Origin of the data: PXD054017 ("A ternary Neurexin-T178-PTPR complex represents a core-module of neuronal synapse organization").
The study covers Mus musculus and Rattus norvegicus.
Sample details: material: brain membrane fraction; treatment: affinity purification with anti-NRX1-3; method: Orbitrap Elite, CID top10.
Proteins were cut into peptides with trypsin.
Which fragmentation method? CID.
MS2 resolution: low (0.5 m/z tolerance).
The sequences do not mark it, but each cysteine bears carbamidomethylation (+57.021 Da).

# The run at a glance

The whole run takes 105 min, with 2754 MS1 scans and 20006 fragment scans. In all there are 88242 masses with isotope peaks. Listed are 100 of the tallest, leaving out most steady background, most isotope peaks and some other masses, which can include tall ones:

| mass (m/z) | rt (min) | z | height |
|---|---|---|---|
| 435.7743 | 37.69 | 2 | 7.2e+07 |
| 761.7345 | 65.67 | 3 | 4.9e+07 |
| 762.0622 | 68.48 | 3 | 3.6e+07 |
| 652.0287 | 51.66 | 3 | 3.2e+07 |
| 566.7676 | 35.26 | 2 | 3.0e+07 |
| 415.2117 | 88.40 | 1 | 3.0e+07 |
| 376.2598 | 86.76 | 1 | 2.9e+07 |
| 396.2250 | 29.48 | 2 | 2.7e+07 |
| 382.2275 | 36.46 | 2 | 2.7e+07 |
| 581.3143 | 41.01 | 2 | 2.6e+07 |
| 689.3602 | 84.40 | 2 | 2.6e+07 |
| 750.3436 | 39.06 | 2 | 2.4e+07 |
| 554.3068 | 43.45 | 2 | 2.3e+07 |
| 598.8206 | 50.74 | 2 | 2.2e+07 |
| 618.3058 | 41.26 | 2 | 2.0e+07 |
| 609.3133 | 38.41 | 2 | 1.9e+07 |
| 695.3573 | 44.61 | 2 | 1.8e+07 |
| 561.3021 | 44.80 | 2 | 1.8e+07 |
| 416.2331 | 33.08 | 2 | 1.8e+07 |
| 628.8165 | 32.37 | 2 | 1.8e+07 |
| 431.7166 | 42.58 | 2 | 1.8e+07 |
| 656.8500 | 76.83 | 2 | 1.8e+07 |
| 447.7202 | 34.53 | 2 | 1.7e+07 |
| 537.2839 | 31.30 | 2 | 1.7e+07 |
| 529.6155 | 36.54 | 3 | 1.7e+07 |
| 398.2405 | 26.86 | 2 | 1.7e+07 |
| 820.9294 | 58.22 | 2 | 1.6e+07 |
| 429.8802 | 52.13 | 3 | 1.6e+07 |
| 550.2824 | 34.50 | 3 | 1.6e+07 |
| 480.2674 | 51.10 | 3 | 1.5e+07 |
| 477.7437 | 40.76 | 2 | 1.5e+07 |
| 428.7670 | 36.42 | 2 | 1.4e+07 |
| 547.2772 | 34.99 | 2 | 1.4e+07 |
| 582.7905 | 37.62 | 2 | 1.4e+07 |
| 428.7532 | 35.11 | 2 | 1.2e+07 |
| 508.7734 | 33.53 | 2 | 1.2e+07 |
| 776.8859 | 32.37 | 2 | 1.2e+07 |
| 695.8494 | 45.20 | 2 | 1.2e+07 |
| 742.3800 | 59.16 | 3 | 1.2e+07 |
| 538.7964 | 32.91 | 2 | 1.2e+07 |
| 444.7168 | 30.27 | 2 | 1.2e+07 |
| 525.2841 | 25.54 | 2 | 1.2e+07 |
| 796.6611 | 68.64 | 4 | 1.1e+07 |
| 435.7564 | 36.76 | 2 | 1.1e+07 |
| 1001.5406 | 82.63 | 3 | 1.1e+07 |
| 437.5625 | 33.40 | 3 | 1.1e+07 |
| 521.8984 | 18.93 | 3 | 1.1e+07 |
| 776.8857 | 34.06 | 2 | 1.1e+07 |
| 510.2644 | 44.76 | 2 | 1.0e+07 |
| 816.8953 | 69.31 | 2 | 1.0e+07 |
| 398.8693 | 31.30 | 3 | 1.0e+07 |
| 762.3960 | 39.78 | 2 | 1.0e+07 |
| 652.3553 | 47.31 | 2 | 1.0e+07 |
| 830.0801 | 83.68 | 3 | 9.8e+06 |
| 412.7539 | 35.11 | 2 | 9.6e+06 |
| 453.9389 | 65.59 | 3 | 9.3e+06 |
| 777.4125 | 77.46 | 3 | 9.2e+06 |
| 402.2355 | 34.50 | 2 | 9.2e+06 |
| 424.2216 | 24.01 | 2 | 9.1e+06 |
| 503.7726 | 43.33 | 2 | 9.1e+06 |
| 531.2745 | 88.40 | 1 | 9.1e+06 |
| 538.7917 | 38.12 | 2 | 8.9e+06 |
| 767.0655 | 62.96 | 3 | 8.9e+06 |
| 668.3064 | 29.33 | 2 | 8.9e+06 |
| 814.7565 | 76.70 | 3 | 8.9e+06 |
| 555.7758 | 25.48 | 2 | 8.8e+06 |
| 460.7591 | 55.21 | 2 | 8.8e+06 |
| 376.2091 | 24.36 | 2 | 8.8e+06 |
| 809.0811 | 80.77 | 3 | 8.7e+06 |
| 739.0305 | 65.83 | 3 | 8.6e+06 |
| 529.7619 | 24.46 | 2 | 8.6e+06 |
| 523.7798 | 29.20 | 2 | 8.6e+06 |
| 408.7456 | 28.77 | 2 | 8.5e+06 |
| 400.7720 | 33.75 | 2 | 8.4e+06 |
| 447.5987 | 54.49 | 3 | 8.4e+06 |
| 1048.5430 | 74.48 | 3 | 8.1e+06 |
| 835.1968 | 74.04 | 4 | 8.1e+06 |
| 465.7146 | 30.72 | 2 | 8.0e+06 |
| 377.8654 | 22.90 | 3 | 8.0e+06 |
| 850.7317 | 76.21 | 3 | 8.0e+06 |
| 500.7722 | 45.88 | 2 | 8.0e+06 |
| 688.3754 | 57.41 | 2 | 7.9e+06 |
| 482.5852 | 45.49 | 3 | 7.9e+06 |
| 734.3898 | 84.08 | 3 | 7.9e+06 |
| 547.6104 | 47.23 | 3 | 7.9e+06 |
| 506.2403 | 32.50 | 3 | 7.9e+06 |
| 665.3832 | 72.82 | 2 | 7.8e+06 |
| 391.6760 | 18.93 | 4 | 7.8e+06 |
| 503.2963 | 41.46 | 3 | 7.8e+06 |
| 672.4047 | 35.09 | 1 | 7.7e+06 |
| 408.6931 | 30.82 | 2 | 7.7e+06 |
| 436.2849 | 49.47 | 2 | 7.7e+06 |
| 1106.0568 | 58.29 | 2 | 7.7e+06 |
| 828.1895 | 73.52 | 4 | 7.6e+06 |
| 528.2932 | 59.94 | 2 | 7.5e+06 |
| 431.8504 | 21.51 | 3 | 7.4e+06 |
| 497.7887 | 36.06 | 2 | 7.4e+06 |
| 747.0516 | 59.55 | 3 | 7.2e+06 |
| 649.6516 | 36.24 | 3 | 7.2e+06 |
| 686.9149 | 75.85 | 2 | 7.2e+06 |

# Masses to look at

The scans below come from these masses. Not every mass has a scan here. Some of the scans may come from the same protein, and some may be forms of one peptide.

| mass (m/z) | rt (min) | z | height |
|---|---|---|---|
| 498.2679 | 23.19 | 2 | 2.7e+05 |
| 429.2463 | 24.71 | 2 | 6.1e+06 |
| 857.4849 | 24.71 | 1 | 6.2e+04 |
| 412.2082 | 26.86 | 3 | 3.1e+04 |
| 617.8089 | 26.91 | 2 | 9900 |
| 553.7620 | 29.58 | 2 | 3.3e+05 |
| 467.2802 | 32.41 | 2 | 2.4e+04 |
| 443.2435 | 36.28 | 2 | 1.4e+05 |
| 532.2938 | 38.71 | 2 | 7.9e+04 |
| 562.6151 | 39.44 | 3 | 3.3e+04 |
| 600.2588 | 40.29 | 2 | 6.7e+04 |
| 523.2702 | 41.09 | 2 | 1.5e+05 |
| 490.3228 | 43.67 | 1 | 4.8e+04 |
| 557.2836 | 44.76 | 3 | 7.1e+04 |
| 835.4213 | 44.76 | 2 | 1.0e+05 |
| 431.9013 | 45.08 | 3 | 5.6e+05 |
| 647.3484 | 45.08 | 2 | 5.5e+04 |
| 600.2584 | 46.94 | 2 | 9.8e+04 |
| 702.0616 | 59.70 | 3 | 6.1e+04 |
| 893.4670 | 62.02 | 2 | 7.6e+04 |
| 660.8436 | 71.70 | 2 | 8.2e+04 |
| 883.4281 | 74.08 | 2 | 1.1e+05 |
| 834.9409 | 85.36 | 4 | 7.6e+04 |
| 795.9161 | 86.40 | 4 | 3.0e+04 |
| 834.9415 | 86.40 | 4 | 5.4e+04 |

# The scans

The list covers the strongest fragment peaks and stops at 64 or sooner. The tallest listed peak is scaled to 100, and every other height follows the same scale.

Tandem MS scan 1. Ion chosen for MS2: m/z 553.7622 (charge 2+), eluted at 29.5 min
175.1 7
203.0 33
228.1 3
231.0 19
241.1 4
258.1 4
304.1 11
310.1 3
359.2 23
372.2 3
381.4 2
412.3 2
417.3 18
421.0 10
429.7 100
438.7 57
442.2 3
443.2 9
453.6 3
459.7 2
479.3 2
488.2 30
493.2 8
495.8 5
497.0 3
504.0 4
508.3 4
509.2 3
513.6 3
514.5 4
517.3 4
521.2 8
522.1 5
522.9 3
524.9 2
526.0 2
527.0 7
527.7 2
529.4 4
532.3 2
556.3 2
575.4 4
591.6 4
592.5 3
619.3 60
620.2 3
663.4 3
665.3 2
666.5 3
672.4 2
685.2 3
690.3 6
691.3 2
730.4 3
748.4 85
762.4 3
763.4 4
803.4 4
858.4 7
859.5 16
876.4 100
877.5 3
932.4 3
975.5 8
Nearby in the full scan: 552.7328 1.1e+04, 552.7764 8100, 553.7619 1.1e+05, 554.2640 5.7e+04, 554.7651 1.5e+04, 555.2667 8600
Fragment ions:
175.1	y1 +R
304.1	y2 +E
417.3	y3 +L
532.3	y4 +D
619.3	y5 +S
310.1	y5++
748.4	y6 +E
876.4	y7 +Q
438.7	y7++
975.5	y8 +V
231.0	b2 +MV
359.2	b3 +Q
488.2	b4 +E
690.3	b6 +SD
803.4	b7 +L
932.4	b8 +E
730.4	y6-H2O
858.4	y7-H2O
859.5	y7-NH3
429.7	y7-H2O++
203.0	a2
620.2	y5 isotope
691.3	b6 isotope
877.5	y7 isotope
First choice: MVQESDLER
Confidence in the match: 99%
Close rivals: none found

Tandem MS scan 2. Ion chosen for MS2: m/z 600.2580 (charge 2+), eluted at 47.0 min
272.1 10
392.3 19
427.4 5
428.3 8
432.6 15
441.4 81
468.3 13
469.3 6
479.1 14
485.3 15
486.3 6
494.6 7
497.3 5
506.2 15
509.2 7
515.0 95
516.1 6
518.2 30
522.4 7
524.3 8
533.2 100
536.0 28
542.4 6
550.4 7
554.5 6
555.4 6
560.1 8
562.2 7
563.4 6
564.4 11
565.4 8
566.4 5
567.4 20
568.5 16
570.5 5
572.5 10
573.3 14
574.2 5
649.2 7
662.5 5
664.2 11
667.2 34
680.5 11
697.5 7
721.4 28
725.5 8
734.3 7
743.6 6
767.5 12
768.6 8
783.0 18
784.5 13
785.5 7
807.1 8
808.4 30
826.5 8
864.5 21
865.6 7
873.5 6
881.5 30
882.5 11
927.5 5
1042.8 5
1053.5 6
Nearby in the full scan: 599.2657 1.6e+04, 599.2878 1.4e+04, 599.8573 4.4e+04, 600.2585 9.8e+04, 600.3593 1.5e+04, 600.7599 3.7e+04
Fragment ions:
533.2	y4
664.2	y5 +M
721.4	y6 +G
808.4	y7 +S
392.3	b3 +[Formyl]-SYL
479.1	b4 +S
536.0	b5 +G
667.2	b6 +M
1053.5	b9 +PEC
518.2	b5-H2O
649.2	b6-H2O
First choice: [Formyl]-SYLSGMPECK
Confidence in the match: 85%
Close rivals: none found

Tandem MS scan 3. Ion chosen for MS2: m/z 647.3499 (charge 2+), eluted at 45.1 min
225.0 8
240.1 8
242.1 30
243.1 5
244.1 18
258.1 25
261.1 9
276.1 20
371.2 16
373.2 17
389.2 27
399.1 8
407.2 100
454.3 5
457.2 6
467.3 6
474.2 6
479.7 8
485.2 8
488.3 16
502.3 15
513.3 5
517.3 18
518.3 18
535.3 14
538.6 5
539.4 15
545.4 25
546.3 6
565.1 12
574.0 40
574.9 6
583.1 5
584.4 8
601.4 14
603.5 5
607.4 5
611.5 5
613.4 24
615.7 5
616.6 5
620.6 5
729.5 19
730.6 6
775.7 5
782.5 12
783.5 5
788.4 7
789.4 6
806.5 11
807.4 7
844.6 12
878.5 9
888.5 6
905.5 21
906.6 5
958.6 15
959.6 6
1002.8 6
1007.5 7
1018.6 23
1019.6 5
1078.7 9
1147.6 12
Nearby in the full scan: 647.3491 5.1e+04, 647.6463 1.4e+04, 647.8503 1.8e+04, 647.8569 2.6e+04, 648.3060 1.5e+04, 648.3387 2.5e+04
Fragment ions:
276.1	y2 +EK
389.2	y3 +I
488.3	y4 +V
601.4	y5 +I
729.5	y6 +K
844.6	y7 +D
958.6	y8 +N
545.4	y9++ +M
574.0	y10++ +G
806.5	b7
905.5	b8 +V
1018.6	b9 +I
1147.6	b10 +E
258.1	y2-H2O
371.2	y3-H2O
584.4	y5-NH3
788.4	b7-H2O
888.5	b8-NH3
565.1	b5 or y10-H2O++
730.6	y6 isotope
807.4	b7 isotope
906.6	b8 isotope
959.6	y8 isotope
1019.6	b9 isotope
First choice: FGMNDKIVIEK
Confidence in the match: 99%
Close rivals: none found

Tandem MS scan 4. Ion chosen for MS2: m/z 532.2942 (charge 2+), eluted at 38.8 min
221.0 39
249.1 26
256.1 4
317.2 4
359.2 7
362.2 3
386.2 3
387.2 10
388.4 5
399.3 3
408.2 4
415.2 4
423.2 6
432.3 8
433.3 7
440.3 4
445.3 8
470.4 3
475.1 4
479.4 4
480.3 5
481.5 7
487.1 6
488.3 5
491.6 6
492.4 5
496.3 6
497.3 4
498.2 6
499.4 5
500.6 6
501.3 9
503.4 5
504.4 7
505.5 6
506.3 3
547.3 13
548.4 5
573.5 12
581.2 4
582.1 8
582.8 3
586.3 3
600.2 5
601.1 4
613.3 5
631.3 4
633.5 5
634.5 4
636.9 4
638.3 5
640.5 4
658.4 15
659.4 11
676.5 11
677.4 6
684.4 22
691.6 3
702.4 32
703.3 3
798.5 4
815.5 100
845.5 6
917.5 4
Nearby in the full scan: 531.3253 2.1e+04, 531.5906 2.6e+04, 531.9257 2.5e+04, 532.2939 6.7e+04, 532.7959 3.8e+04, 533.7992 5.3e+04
Fragment ions:
317.2	y3 +GIK
445.3	y4 +Q
573.5	y5 +Q
702.4	y6 +T[Formyl]
815.5	y7 +I
249.1	b2 +TF
362.2	b3 +I
917.5	b8
684.4	y6-H2O
798.5	y7-NH3
221.0	a2
703.3	y6 isotope
First choice: TFIT[Formyl]QQGIK
Confidence in the match: 90%
Close rivals: none found

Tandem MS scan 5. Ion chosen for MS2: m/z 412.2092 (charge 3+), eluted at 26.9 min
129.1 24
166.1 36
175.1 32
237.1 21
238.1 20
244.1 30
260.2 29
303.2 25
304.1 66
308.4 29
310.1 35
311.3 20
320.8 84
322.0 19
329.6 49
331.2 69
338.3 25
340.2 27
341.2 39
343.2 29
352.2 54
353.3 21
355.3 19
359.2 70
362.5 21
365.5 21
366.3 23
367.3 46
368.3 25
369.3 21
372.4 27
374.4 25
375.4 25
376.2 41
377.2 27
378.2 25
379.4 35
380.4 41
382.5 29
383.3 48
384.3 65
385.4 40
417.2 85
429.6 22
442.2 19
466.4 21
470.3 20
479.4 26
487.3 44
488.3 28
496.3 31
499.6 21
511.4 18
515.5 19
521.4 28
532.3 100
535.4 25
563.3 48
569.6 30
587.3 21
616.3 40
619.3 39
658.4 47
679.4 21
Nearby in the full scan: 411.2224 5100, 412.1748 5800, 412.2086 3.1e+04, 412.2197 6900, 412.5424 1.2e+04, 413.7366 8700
Compared with scan 1, this peptide measures about 128.10 Da heavier. Shared peaks include that scan's y1, y2, y3, y4, y5 and y5++. Moved by the same mass: scan 1's b2 to 359.2 (b3 here), b3 to 487.3 (b4 here), b4 to 616.3 (b5 here).
Fragment ions:
175.1	y1 +R
304.1	y2 +E
417.2	y3 +L
532.3	y4 +D
619.3	y5 +S
310.1	y5++
260.2	b2 +KM
359.2	b3 +V
487.3	b4 +Q
616.3	b5 +E
352.2	b6++ +S
466.4	b8++ +DL
341.2	b3-H2O
470.3	b4-NH3
331.2	a3
First choice: KMVQESDLER
Confidence in the match: 99%
Close rivals: none found

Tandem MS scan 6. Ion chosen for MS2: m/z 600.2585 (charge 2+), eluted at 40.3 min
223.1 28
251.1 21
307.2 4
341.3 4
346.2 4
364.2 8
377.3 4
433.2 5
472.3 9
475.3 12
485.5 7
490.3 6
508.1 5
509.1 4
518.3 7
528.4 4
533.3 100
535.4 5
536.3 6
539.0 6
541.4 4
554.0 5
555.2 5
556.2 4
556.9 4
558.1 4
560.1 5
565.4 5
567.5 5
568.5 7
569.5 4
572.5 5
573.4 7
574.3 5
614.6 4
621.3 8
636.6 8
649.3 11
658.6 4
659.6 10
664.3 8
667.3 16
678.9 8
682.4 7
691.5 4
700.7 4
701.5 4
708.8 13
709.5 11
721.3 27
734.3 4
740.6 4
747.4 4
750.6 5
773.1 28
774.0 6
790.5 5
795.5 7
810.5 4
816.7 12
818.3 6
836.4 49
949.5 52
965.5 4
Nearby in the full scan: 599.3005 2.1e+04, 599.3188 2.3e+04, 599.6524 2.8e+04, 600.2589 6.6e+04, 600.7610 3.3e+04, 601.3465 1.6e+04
Same precursor as scan 2, but 7 min earlier. A modification may sit on another residue here, which would move the fragments between the two sites. Shared peaks include that scan's b5, b6, y4, y5 and y6.
Fragment ions:
307.2	y2 +CK
533.3	y4 +PE
664.3	y5 +M
721.3	y6 +G
836.4	y7 +S[Formyl]
949.5	y8 +L
475.3	y8++
251.1	b2 +SY
364.2	b3 +L
536.3	b5 +S[Formyl]G
667.3	b6 +M
818.3	y7-H2O
346.2	b3-H2O
518.3	b5-H2O
649.3	b6-H2O
223.1	a2
First choice: SYLS[Formyl]GMPECK
Confidence in the match: 90%
Close rivals: none found

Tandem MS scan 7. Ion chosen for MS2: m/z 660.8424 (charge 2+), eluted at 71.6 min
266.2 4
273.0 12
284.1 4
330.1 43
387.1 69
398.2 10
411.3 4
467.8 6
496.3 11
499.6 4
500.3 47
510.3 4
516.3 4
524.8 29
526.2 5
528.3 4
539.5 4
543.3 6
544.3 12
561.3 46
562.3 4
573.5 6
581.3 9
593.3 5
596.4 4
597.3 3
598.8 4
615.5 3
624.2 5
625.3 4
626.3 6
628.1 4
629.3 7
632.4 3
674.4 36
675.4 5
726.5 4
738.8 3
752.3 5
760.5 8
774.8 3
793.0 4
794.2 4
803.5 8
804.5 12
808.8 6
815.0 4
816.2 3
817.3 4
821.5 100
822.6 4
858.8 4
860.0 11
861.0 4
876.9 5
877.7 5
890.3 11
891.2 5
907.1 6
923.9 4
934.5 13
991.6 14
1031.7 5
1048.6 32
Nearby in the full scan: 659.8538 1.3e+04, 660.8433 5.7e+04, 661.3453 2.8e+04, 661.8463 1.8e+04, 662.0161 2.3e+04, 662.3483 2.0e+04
Fragment ions:
284.1	y2 +HK
398.2	y3 +N
561.3	y4 +Y
674.4	y5 +I
821.5	y6 +F
411.3	y6++
934.5	y7 +L
467.8	y7++
991.6	y8 +G
496.3	y8++
1048.6	y9 +G
524.8	y9++
581.3	y10++ +I
273.0	b2 +[Formyl]-MI
330.1	b3 +G
387.1	b4 +G
500.3	b5 +L
760.5	b7 +FI
266.2	y2-H2O
543.3	y4-H2O
544.3	y4-NH3
803.5	y6-H2O
804.5	y6-NH3
629.3	b6-H2O
562.3	y4 isotope
675.4	y5 isotope
822.6	y6 isotope
First choice: [Formyl]-MIGGLFIYNHK
Confidence in the match: 90%
Close rivals: none found

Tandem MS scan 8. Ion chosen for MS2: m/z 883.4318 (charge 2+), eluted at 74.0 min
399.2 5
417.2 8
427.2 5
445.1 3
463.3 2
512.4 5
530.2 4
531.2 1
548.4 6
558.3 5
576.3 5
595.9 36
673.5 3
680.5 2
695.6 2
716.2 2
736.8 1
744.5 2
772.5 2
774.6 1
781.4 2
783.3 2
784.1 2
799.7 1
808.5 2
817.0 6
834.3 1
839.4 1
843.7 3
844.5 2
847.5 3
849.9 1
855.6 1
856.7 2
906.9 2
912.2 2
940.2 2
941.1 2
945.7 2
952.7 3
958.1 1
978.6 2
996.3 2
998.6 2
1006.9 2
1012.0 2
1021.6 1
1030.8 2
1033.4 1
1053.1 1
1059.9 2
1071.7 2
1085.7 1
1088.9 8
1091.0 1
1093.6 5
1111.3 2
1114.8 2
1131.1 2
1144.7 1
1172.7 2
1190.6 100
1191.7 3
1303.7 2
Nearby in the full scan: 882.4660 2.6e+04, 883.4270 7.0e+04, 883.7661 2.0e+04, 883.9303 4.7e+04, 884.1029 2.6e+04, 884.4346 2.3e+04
Fragment ions:
695.6	y5
1093.6	y9
1190.6	y10 +P
595.9	y10++
463.3	b4
576.3	b5 +I
673.5	b6 +P
530.2	y4-H2O
1172.7	y10-H2O
445.1	b4-H2O
558.3	b5-H2O
531.2	y4-H2O isotope
1191.7	y10 isotope
First choice: SIS[Formyl]FIPPDGEFELMR
Confidence in the match: 55%
Close rivals: [Formyl]-SISFIPPDGEFELMR, 20%; S[Formyl]ISFIPPDGEFELMR, 10%

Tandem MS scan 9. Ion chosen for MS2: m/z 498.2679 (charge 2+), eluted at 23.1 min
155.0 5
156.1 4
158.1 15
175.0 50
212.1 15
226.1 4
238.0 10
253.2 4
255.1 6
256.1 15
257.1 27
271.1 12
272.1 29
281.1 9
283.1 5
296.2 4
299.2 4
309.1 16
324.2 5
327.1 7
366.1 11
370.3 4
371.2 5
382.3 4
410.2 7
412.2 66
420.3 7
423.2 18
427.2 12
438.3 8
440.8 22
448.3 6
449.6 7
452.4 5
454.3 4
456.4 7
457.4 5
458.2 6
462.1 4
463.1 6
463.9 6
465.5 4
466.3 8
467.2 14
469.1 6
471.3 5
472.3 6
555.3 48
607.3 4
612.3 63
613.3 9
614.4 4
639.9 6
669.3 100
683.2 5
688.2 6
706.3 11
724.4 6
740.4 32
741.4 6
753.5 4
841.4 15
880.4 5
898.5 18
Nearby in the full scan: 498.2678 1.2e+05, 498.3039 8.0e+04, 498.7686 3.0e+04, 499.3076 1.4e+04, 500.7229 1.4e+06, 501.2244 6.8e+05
Fragment ions:
175.0	y1 +R
272.1	y2 +P
371.2	y3 +V
458.2	y4 +S
555.3	y5 +P
612.3	y6 +G
669.3	y7 +G
740.4	y8 +A
841.4	y9 +T
898.5	y10 +G
155.0	b2 +PG
256.1	b3 +T
327.1	b4 +A
724.4	b9
158.1	y1-NH3
255.1	y2-NH3
412.2	y9-H2O++
880.4	y10-H2O
440.8	y10-H2O++
238.0	b3-H2O
309.1	b4-H2O
366.1	b5-H2O
423.2	b6-H2O
607.3	b8-H2O
706.3	b9-H2O
299.2	a4
613.3	y6 isotope
741.4	y8 isotope
First choice: PGTAGGPSVPR
Confidence in the match: 99%
Close rivals: none found

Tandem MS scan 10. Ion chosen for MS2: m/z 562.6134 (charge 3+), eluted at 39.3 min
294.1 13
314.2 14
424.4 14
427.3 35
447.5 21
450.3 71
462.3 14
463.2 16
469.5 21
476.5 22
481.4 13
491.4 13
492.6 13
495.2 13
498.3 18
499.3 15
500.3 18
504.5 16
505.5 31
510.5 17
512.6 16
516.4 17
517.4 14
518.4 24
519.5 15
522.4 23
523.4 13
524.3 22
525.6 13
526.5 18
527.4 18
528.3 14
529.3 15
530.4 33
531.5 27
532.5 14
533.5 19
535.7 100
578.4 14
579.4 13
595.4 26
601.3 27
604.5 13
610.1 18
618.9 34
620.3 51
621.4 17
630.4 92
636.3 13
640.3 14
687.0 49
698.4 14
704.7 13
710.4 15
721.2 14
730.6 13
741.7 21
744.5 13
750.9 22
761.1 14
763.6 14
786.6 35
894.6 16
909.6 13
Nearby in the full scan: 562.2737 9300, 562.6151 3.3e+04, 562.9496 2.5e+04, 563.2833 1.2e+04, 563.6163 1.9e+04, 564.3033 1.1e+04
Fragment ions:
450.3	y4
620.3	y6 +GL
462.3	y9++ +SSE
630.4	y13++
687.0	y14++ +L
750.9	y15++ +Q
314.2	b3 +GQQ
427.3	b4 +L
524.3	b5 +P
595.4	b6 +A
763.6	b8 +PA
469.5	b10++ +SS
618.9	b13++ +EGL
578.4	b6-NH3
621.4	y6 isotope
First choice: GQQLPAPASSEGLGM[Oxidation]AR
Confidence in the match: 99%
Close rivals: none found

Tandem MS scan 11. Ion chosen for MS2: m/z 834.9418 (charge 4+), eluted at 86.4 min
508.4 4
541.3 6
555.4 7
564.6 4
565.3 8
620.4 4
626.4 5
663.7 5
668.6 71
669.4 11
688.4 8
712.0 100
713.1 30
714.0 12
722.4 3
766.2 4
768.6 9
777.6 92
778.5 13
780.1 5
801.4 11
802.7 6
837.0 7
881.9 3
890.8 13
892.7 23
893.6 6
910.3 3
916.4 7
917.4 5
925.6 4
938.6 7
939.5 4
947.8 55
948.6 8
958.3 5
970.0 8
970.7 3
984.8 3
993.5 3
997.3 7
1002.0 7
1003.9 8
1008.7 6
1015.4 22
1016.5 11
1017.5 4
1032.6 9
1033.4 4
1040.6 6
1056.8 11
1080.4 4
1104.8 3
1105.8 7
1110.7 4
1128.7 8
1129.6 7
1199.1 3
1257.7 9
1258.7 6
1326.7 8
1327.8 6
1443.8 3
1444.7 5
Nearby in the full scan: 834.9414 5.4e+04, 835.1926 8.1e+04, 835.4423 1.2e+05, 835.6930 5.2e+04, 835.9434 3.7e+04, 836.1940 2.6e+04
Fragment ions:
555.4	y5
626.4	y6 +A
925.6	y9 +VLS
668.6	y13++
712.0	y14++ +S
777.6	y15++ +M
890.8	y17++ +LL
947.8	y18++ +N
1040.6	y20++ +SV
541.3	b4
688.4	b5 +F
801.4	b6 +L
916.4	b7 +D
1015.4	b8 +V
1128.7	b9 +L
1257.7	b10 +E
1443.8	b12 +SV
892.7	b15++ +NLL
1326.7	b11-H2O
917.4	b7 isotope
1016.5	b8 isotope
1258.7	b10 isotope
1327.8	b11-H2O isotope
First choice: [Formyl]-RNELFLDVLESVNLLMSPQGQVLSAHVSGR
Confidence in the match: 70%
Close rivals: none found

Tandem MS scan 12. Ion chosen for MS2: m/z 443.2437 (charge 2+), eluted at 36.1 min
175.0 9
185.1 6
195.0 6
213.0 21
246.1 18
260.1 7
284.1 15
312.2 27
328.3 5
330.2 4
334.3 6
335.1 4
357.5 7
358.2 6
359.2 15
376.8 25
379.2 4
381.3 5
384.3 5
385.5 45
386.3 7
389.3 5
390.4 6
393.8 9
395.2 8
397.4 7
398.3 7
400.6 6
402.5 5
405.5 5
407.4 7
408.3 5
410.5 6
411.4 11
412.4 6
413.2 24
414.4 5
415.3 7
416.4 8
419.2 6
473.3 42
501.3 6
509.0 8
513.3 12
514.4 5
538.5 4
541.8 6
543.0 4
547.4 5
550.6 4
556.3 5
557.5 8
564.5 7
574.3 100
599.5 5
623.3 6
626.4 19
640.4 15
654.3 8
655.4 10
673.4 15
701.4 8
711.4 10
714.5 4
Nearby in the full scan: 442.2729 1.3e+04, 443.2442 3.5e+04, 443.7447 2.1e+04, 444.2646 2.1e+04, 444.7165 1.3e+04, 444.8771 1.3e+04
Fragment ions:
175.0	y1 +R
246.1	y2 +A
359.2	y3 +I
473.3	y4 +N
574.3	y5 +T
673.4	y6 +V
385.5	y7++ +P
213.0	b2 +[Formyl]-SP
312.2	b3 +V
413.2	b4 +T
640.4	b6 +NI
711.4	b7 +A
556.3	y5-H2O
655.4	y6-H2O
195.0	b2-H2O
395.2	b4-H2O
623.3	b6-NH3
185.1	a2
284.1	a3
414.4	b4 isotope
First choice: [Formyl]-SPVTNIAR
Confidence in the match: 75%
Close rivals: S[Formyl]PVTNIAR, 15%

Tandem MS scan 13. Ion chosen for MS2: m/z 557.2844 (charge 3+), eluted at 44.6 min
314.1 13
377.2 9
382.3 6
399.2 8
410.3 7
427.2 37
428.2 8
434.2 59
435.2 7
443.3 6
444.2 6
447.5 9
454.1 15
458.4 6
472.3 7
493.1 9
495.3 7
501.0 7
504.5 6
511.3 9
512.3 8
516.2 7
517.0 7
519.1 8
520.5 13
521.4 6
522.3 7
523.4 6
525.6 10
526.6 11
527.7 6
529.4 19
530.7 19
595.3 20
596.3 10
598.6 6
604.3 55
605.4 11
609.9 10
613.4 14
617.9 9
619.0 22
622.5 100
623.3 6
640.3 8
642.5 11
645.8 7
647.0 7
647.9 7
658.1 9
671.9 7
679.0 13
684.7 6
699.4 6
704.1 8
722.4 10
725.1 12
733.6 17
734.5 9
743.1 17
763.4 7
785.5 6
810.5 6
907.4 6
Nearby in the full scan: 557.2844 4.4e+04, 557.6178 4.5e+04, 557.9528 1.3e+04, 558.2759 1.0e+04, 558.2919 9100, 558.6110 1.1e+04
Against scan 10, this peptide measures about 15.99 Da lighter. Recurring here: scan 10's b3, b4, b6, b8 and b13++. Shifted by that mass, divided by the ion's charge: scan 10's y4 to 434.2, y6 to 604.3, y13++ to 622.5, y14++ to 679.0, y15++ to 743.1.
Fragment ions:
377.2	y3 +MAR
434.2	y4 +G
604.3	y6 +GL
907.4	y9 +SSE
622.5	y13++
679.0	y14++ +L
743.1	y15++ +Q
314.1	b3 +GQQ
427.2	b4 +L
595.3	b6 +PA
763.4	b8 +PA
382.3	b8++
619.0	b13++
613.4	y13-H2O++
609.9	b13-H2O++
428.2	b4 isotope
435.2	y4 isotope
596.3	b6 isotope
605.4	y6 isotope
First choice: GQQLPAPASSEGLGMAR
Confidence in the match: 99%
Close rivals: none found

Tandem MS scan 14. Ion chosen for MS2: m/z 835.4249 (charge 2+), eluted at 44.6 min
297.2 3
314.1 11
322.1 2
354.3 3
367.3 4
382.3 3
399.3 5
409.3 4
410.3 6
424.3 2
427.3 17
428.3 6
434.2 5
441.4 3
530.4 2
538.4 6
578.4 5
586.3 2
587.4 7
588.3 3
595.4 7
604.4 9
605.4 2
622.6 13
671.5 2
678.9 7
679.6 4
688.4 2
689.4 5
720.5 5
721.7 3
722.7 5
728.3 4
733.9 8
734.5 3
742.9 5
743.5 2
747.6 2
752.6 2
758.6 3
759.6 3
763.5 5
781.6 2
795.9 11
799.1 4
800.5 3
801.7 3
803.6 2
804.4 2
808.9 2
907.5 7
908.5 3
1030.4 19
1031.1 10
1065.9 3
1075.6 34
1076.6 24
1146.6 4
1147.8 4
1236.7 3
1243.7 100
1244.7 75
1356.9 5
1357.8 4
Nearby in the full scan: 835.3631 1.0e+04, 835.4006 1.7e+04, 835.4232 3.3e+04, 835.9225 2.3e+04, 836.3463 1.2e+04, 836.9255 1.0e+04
The same neutral mass as scan 13, in a different charge state and at about the same time. Recurring here: scan 13's b6, b8, y4, y6, y9, y13++, y14++ and y15++.
Fragment ions:
434.2	y4
604.4	y6 +GL
907.5	y9 +SSE
1075.6	y11 +PA
538.4	y11++
1146.6	y12 +A
1243.7	y13 +P
622.6	y13++
678.9	y14++ +L
742.9	y15++ +Q
314.1	b3 +GQQ
427.3	b4 +L
595.4	b6 +PA
763.5	b8 +PA
1236.7	b13
530.4	y5-NH3
586.3	y6-H2O
587.4	y6-NH3
733.9	y15-H2O++
297.2	b3-NH3
409.3	b4-H2O
410.3	b4-NH3
578.4	b6-NH3
399.3	a4
428.3	b4 isotope
588.3	y6-NH3 isotope
605.4	y6 isotope
908.5	y9 isotope
1076.6	y11 isotope
1244.7	y13 isotope
First choice: GQQLPAPASSEGLGMAR
Confidence in the match: 99%
Close rivals: none found

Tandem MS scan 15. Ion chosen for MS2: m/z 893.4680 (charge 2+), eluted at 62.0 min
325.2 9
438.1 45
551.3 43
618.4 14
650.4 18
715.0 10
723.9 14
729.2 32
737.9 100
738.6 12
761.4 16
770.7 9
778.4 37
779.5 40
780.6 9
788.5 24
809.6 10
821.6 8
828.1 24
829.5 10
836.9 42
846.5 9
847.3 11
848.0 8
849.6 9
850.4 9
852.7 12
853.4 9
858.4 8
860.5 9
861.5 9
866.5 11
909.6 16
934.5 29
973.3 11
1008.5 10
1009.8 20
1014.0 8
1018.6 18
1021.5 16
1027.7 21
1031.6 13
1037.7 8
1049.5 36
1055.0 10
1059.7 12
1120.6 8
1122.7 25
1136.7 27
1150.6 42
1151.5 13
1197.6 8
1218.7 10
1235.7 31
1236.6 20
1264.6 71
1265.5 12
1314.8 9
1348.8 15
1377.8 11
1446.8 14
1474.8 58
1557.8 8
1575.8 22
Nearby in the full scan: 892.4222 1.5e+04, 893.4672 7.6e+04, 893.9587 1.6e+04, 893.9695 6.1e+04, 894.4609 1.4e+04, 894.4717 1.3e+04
Fragment ions:
438.1	y3 +CMK
551.3	y4 +I
650.4	y5 +V
778.4	y6 +Q
934.5	y8 +GV
1049.5	y9 +S[Formyl]
1150.6	y10 +T
1264.6	y11 +N
1377.8	y12 +L
1474.8	y13 +P
737.9	y13++
1575.8	y14 +T
788.5	y14++
836.9	y15++ +P
909.6	b9
1008.5	b10 +V
1136.7	b11 +Q
1235.7	b12 +V
1348.8	b13 +I
761.4	y6-NH3
860.5	y7-NH3
1031.6	y9-H2O
1557.8	y14-H2O
779.5	y14-H2O++
618.4	b6-H2O
1218.7	b12-NH3
1151.5	y10 isotope
1236.6	b12 isotope
1265.5	y11 isotope
First choice: IPTPLNTS[Formyl]GVQVICMK
Confidence in the match: 50%
Close rivals: IPTPLNT[Formyl]SGVQVICMK, 35%

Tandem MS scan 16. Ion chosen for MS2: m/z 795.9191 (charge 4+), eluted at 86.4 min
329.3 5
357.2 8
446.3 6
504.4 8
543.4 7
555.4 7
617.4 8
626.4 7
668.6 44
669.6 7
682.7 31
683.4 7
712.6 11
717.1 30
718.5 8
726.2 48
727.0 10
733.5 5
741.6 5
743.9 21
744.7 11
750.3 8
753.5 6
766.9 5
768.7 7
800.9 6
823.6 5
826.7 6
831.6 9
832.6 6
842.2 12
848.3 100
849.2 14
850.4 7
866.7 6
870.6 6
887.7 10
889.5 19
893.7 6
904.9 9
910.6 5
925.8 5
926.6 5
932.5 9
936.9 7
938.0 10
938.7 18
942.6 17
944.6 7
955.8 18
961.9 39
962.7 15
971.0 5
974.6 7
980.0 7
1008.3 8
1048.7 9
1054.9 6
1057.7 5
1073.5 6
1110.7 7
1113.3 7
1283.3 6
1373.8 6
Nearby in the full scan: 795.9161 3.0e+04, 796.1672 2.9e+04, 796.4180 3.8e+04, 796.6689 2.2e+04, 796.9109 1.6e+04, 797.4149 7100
Fragment ions:
555.4	y5
626.4	y6 +A
726.2	y14++
848.3	y16++ +LM
904.9	y17++ +L
961.9	y18++ +N
942.6	y26+++
357.2	b3 +NEL
504.4	b4 +F
617.4	b5 +L
831.6	b7 +DV
944.6	b8 +L
1073.5	b9 +E
743.9	b13++
717.1	y14-H2O++
668.6	y13++ or y19-H2O+++
832.6	b7 isotope
First choice: NELFLDVLESVNLLMS[Formyl]PQGQVLSAHVSGR
Confidence in the match: 75%
Close rivals: NELFLDVLESVNLLMSPQGQVLS[Formyl]AHVSGR, 10%

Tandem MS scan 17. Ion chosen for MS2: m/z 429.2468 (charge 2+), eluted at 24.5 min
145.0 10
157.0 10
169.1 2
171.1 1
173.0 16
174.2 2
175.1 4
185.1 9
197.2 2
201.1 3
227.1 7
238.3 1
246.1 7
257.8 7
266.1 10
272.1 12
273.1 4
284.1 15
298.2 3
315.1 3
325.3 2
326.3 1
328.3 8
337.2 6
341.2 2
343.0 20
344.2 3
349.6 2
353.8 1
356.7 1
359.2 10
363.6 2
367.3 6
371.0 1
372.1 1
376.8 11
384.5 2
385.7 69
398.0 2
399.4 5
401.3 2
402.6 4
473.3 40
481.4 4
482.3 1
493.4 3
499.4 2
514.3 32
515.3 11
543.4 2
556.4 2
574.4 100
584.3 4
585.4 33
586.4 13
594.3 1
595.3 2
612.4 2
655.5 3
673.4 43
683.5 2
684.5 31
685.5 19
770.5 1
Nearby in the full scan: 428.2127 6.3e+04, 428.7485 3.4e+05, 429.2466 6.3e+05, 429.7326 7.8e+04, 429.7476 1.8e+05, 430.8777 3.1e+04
Fragment ions:
175.1	y1 +R
246.1	y2 +A
359.2	y3 +I
473.3	y4 +N
574.4	y5 +T
673.4	y6 +V
385.7	y7++ +P
185.1	b2 +SP
284.1	b3 +V
499.4	b5 +TN
612.4	b6 +I
683.5	b7 +A
341.2	y3-H2O
376.8	y7-H2O++
266.1	b3-H2O
367.3	b4-H2O
481.4	b5-H2O
157.0	a2
First choice: SPVTNIAR
Confidence in the match: 99%
Close rivals: none found

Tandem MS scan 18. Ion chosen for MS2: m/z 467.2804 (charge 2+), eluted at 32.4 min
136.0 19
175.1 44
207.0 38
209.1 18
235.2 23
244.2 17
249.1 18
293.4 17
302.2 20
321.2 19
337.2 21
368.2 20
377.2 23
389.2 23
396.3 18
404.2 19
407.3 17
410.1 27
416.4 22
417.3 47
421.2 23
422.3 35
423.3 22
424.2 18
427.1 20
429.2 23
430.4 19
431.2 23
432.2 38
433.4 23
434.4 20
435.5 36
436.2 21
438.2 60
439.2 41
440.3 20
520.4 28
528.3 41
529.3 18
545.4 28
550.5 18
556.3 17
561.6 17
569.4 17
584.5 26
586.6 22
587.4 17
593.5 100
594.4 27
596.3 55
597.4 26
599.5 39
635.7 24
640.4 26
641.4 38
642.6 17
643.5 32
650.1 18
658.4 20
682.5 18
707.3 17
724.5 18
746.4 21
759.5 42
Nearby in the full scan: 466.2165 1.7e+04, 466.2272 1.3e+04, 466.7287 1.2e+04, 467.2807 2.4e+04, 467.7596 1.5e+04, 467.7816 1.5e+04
Fragment ions: no ion series assigned
First choice: unidentified

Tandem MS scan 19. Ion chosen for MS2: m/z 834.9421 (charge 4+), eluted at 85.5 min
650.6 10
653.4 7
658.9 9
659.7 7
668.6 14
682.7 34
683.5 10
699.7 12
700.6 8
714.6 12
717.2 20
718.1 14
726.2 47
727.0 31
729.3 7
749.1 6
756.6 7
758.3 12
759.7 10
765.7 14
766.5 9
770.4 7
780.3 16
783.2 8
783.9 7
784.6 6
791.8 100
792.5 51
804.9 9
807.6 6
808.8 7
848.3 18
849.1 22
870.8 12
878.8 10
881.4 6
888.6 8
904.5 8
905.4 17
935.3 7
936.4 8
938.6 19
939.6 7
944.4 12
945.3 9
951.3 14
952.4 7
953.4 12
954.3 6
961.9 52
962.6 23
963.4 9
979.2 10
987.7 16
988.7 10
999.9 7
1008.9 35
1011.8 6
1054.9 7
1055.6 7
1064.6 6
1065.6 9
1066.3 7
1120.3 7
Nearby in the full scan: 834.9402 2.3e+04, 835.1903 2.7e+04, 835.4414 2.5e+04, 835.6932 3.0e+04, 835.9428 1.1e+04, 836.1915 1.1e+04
Fragment ions:
953.4	y9
682.7	y13++
791.8	y15++ +MS
848.3	y16++ +L
904.5	y17++ +L
961.9	y18++ +N
658.9	b11++
878.8	b15++
1064.6	y10-NH3
987.7	b17++ or b8
954.3	y9 isotope
First choice: RNELFLDVLESVNLLMSPQGQVLS[Formyl]AHVSGR
Confidence in the match: 15%
Close rivals: RNELFLDVLESVNLLMSPQGQVLSAHVS[Formyl]GR, 15%

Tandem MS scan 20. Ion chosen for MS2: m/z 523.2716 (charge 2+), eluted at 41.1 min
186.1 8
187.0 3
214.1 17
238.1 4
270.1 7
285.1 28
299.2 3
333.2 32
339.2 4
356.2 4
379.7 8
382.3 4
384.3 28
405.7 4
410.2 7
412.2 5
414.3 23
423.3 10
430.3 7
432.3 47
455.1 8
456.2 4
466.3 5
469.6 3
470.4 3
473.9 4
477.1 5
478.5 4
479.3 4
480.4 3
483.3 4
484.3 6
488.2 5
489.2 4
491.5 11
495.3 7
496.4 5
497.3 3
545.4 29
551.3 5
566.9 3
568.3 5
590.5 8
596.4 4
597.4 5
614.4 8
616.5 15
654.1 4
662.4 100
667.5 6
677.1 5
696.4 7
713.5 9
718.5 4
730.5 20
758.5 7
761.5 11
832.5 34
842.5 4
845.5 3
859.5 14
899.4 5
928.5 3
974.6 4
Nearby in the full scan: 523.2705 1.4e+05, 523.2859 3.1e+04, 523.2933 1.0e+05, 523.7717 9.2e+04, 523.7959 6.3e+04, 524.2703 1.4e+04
Fragment ions:
333.2	y2 +WK
432.3	y3 +V
545.4	y4 +I
616.5	y5 +A
730.5	y6 +N
859.5	y7 +E
974.6	y8 +S[Formyl]
614.4	b6
899.4	b8 +VW
414.3	y3-H2O
842.5	y7-NH3
412.2	b4-H2O
483.3	b5-H2O
484.3	b5-NH3
597.4	b6-NH3
696.4	b7-NH3
713.5	b7 or y6-NH3
First choice: AS[Formyl]ENAIVWK
Confidence in the match: 75%
Close rivals: [Formyl]-ASENAIVWK, 10%

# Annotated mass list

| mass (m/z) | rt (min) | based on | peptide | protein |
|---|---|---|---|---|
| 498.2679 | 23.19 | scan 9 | PGTAGGPSVPR | Nxph4 |
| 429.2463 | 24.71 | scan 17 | SPVTNIAR | Ap2m1 |
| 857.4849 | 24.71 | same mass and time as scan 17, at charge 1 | SPVTNIAR | Ap2m1 |
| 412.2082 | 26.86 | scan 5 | KMVQESDLER | Alg2 |
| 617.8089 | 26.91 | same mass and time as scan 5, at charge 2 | KMVQESDLER | Alg2 |
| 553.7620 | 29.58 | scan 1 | MVQESDLER | Alg2 |
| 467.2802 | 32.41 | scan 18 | unknown | - |
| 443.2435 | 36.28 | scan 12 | [Formyl]-SPVTNIAR (site uncertain) | Ap2m1 |
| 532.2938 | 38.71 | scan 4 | TFIT[Formyl]QQGIK | Ap2m1 |
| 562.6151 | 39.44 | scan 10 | GQQLPAPASSEGLGM[Oxidation]AR | Nxph4 |
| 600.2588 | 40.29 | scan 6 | SYLS[Formyl]GMPECK | Ap2m1 |
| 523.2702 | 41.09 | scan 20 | AS[Formyl]ENAIVWK (site uncertain) | Ap2m1 |
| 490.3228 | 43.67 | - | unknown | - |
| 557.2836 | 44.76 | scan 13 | GQQLPAPASSEGLGMAR | Nxph4 |
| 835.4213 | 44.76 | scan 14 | GQQLPAPASSEGLGMAR | Nxph4 |
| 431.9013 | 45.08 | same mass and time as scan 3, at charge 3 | FGMNDKIVIEK | Ap2m1 |
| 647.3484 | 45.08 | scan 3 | FGMNDKIVIEK | Ap2m1 |
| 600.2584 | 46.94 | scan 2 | [Formyl]-SYLSGMPECK | Ap2m1 |
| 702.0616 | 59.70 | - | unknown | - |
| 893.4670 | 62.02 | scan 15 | IPTPLNTS[Formyl]GVQVICMK (site uncertain) | Ap2m1 |
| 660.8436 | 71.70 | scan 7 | [Formyl]-MIGGLFIYNHK | Ap2m1 |
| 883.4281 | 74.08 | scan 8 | SIS[Formyl]FIPPDGEFELMR (site uncertain) | Ap2m1 |
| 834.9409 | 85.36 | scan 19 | RNELFLDVLESVNLLMSPQGQVLS[Formyl]AHVSGR (only a guess) | Ap2m1, if the peptide is right |
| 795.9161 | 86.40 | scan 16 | NELFLDVLESVNLLMS[Formyl]PQGQVLSAHVSGR (uncertain) | Ap2m1, if the peptide is right |
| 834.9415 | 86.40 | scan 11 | [Formyl]-RNELFLDVLESVNLLMSPQGQVLSAHVSGR (uncertain) | Ap2m1, if the peptide is right |

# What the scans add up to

- Scans 1 and 5: 2 peptides of Alpha-1,3/1,6-mannosyltransferase ALG2 (Alg2, Q9DBE8). These scans cover residues 286-295 of its 415 residues.
- Scans 2, 3, 4, 6, 7, 8, 12, 15, 17 and 20: 8 peptides of AP-2 complex subunit mu (Ap2m1, P84091). These scans cover residues 1-11, 45-52, 131-139, 204-224, 262-276, 324-339 and 346-354 of its 435 residues. Scans 11, 16 and 19 may belong here too.
- Scans 9, 10, 13 and 14: 2 peptides of Neurexophilin (Nxph4, G3X9N5). These scans cover residues 47-63 and 80-90 of its 304 residues.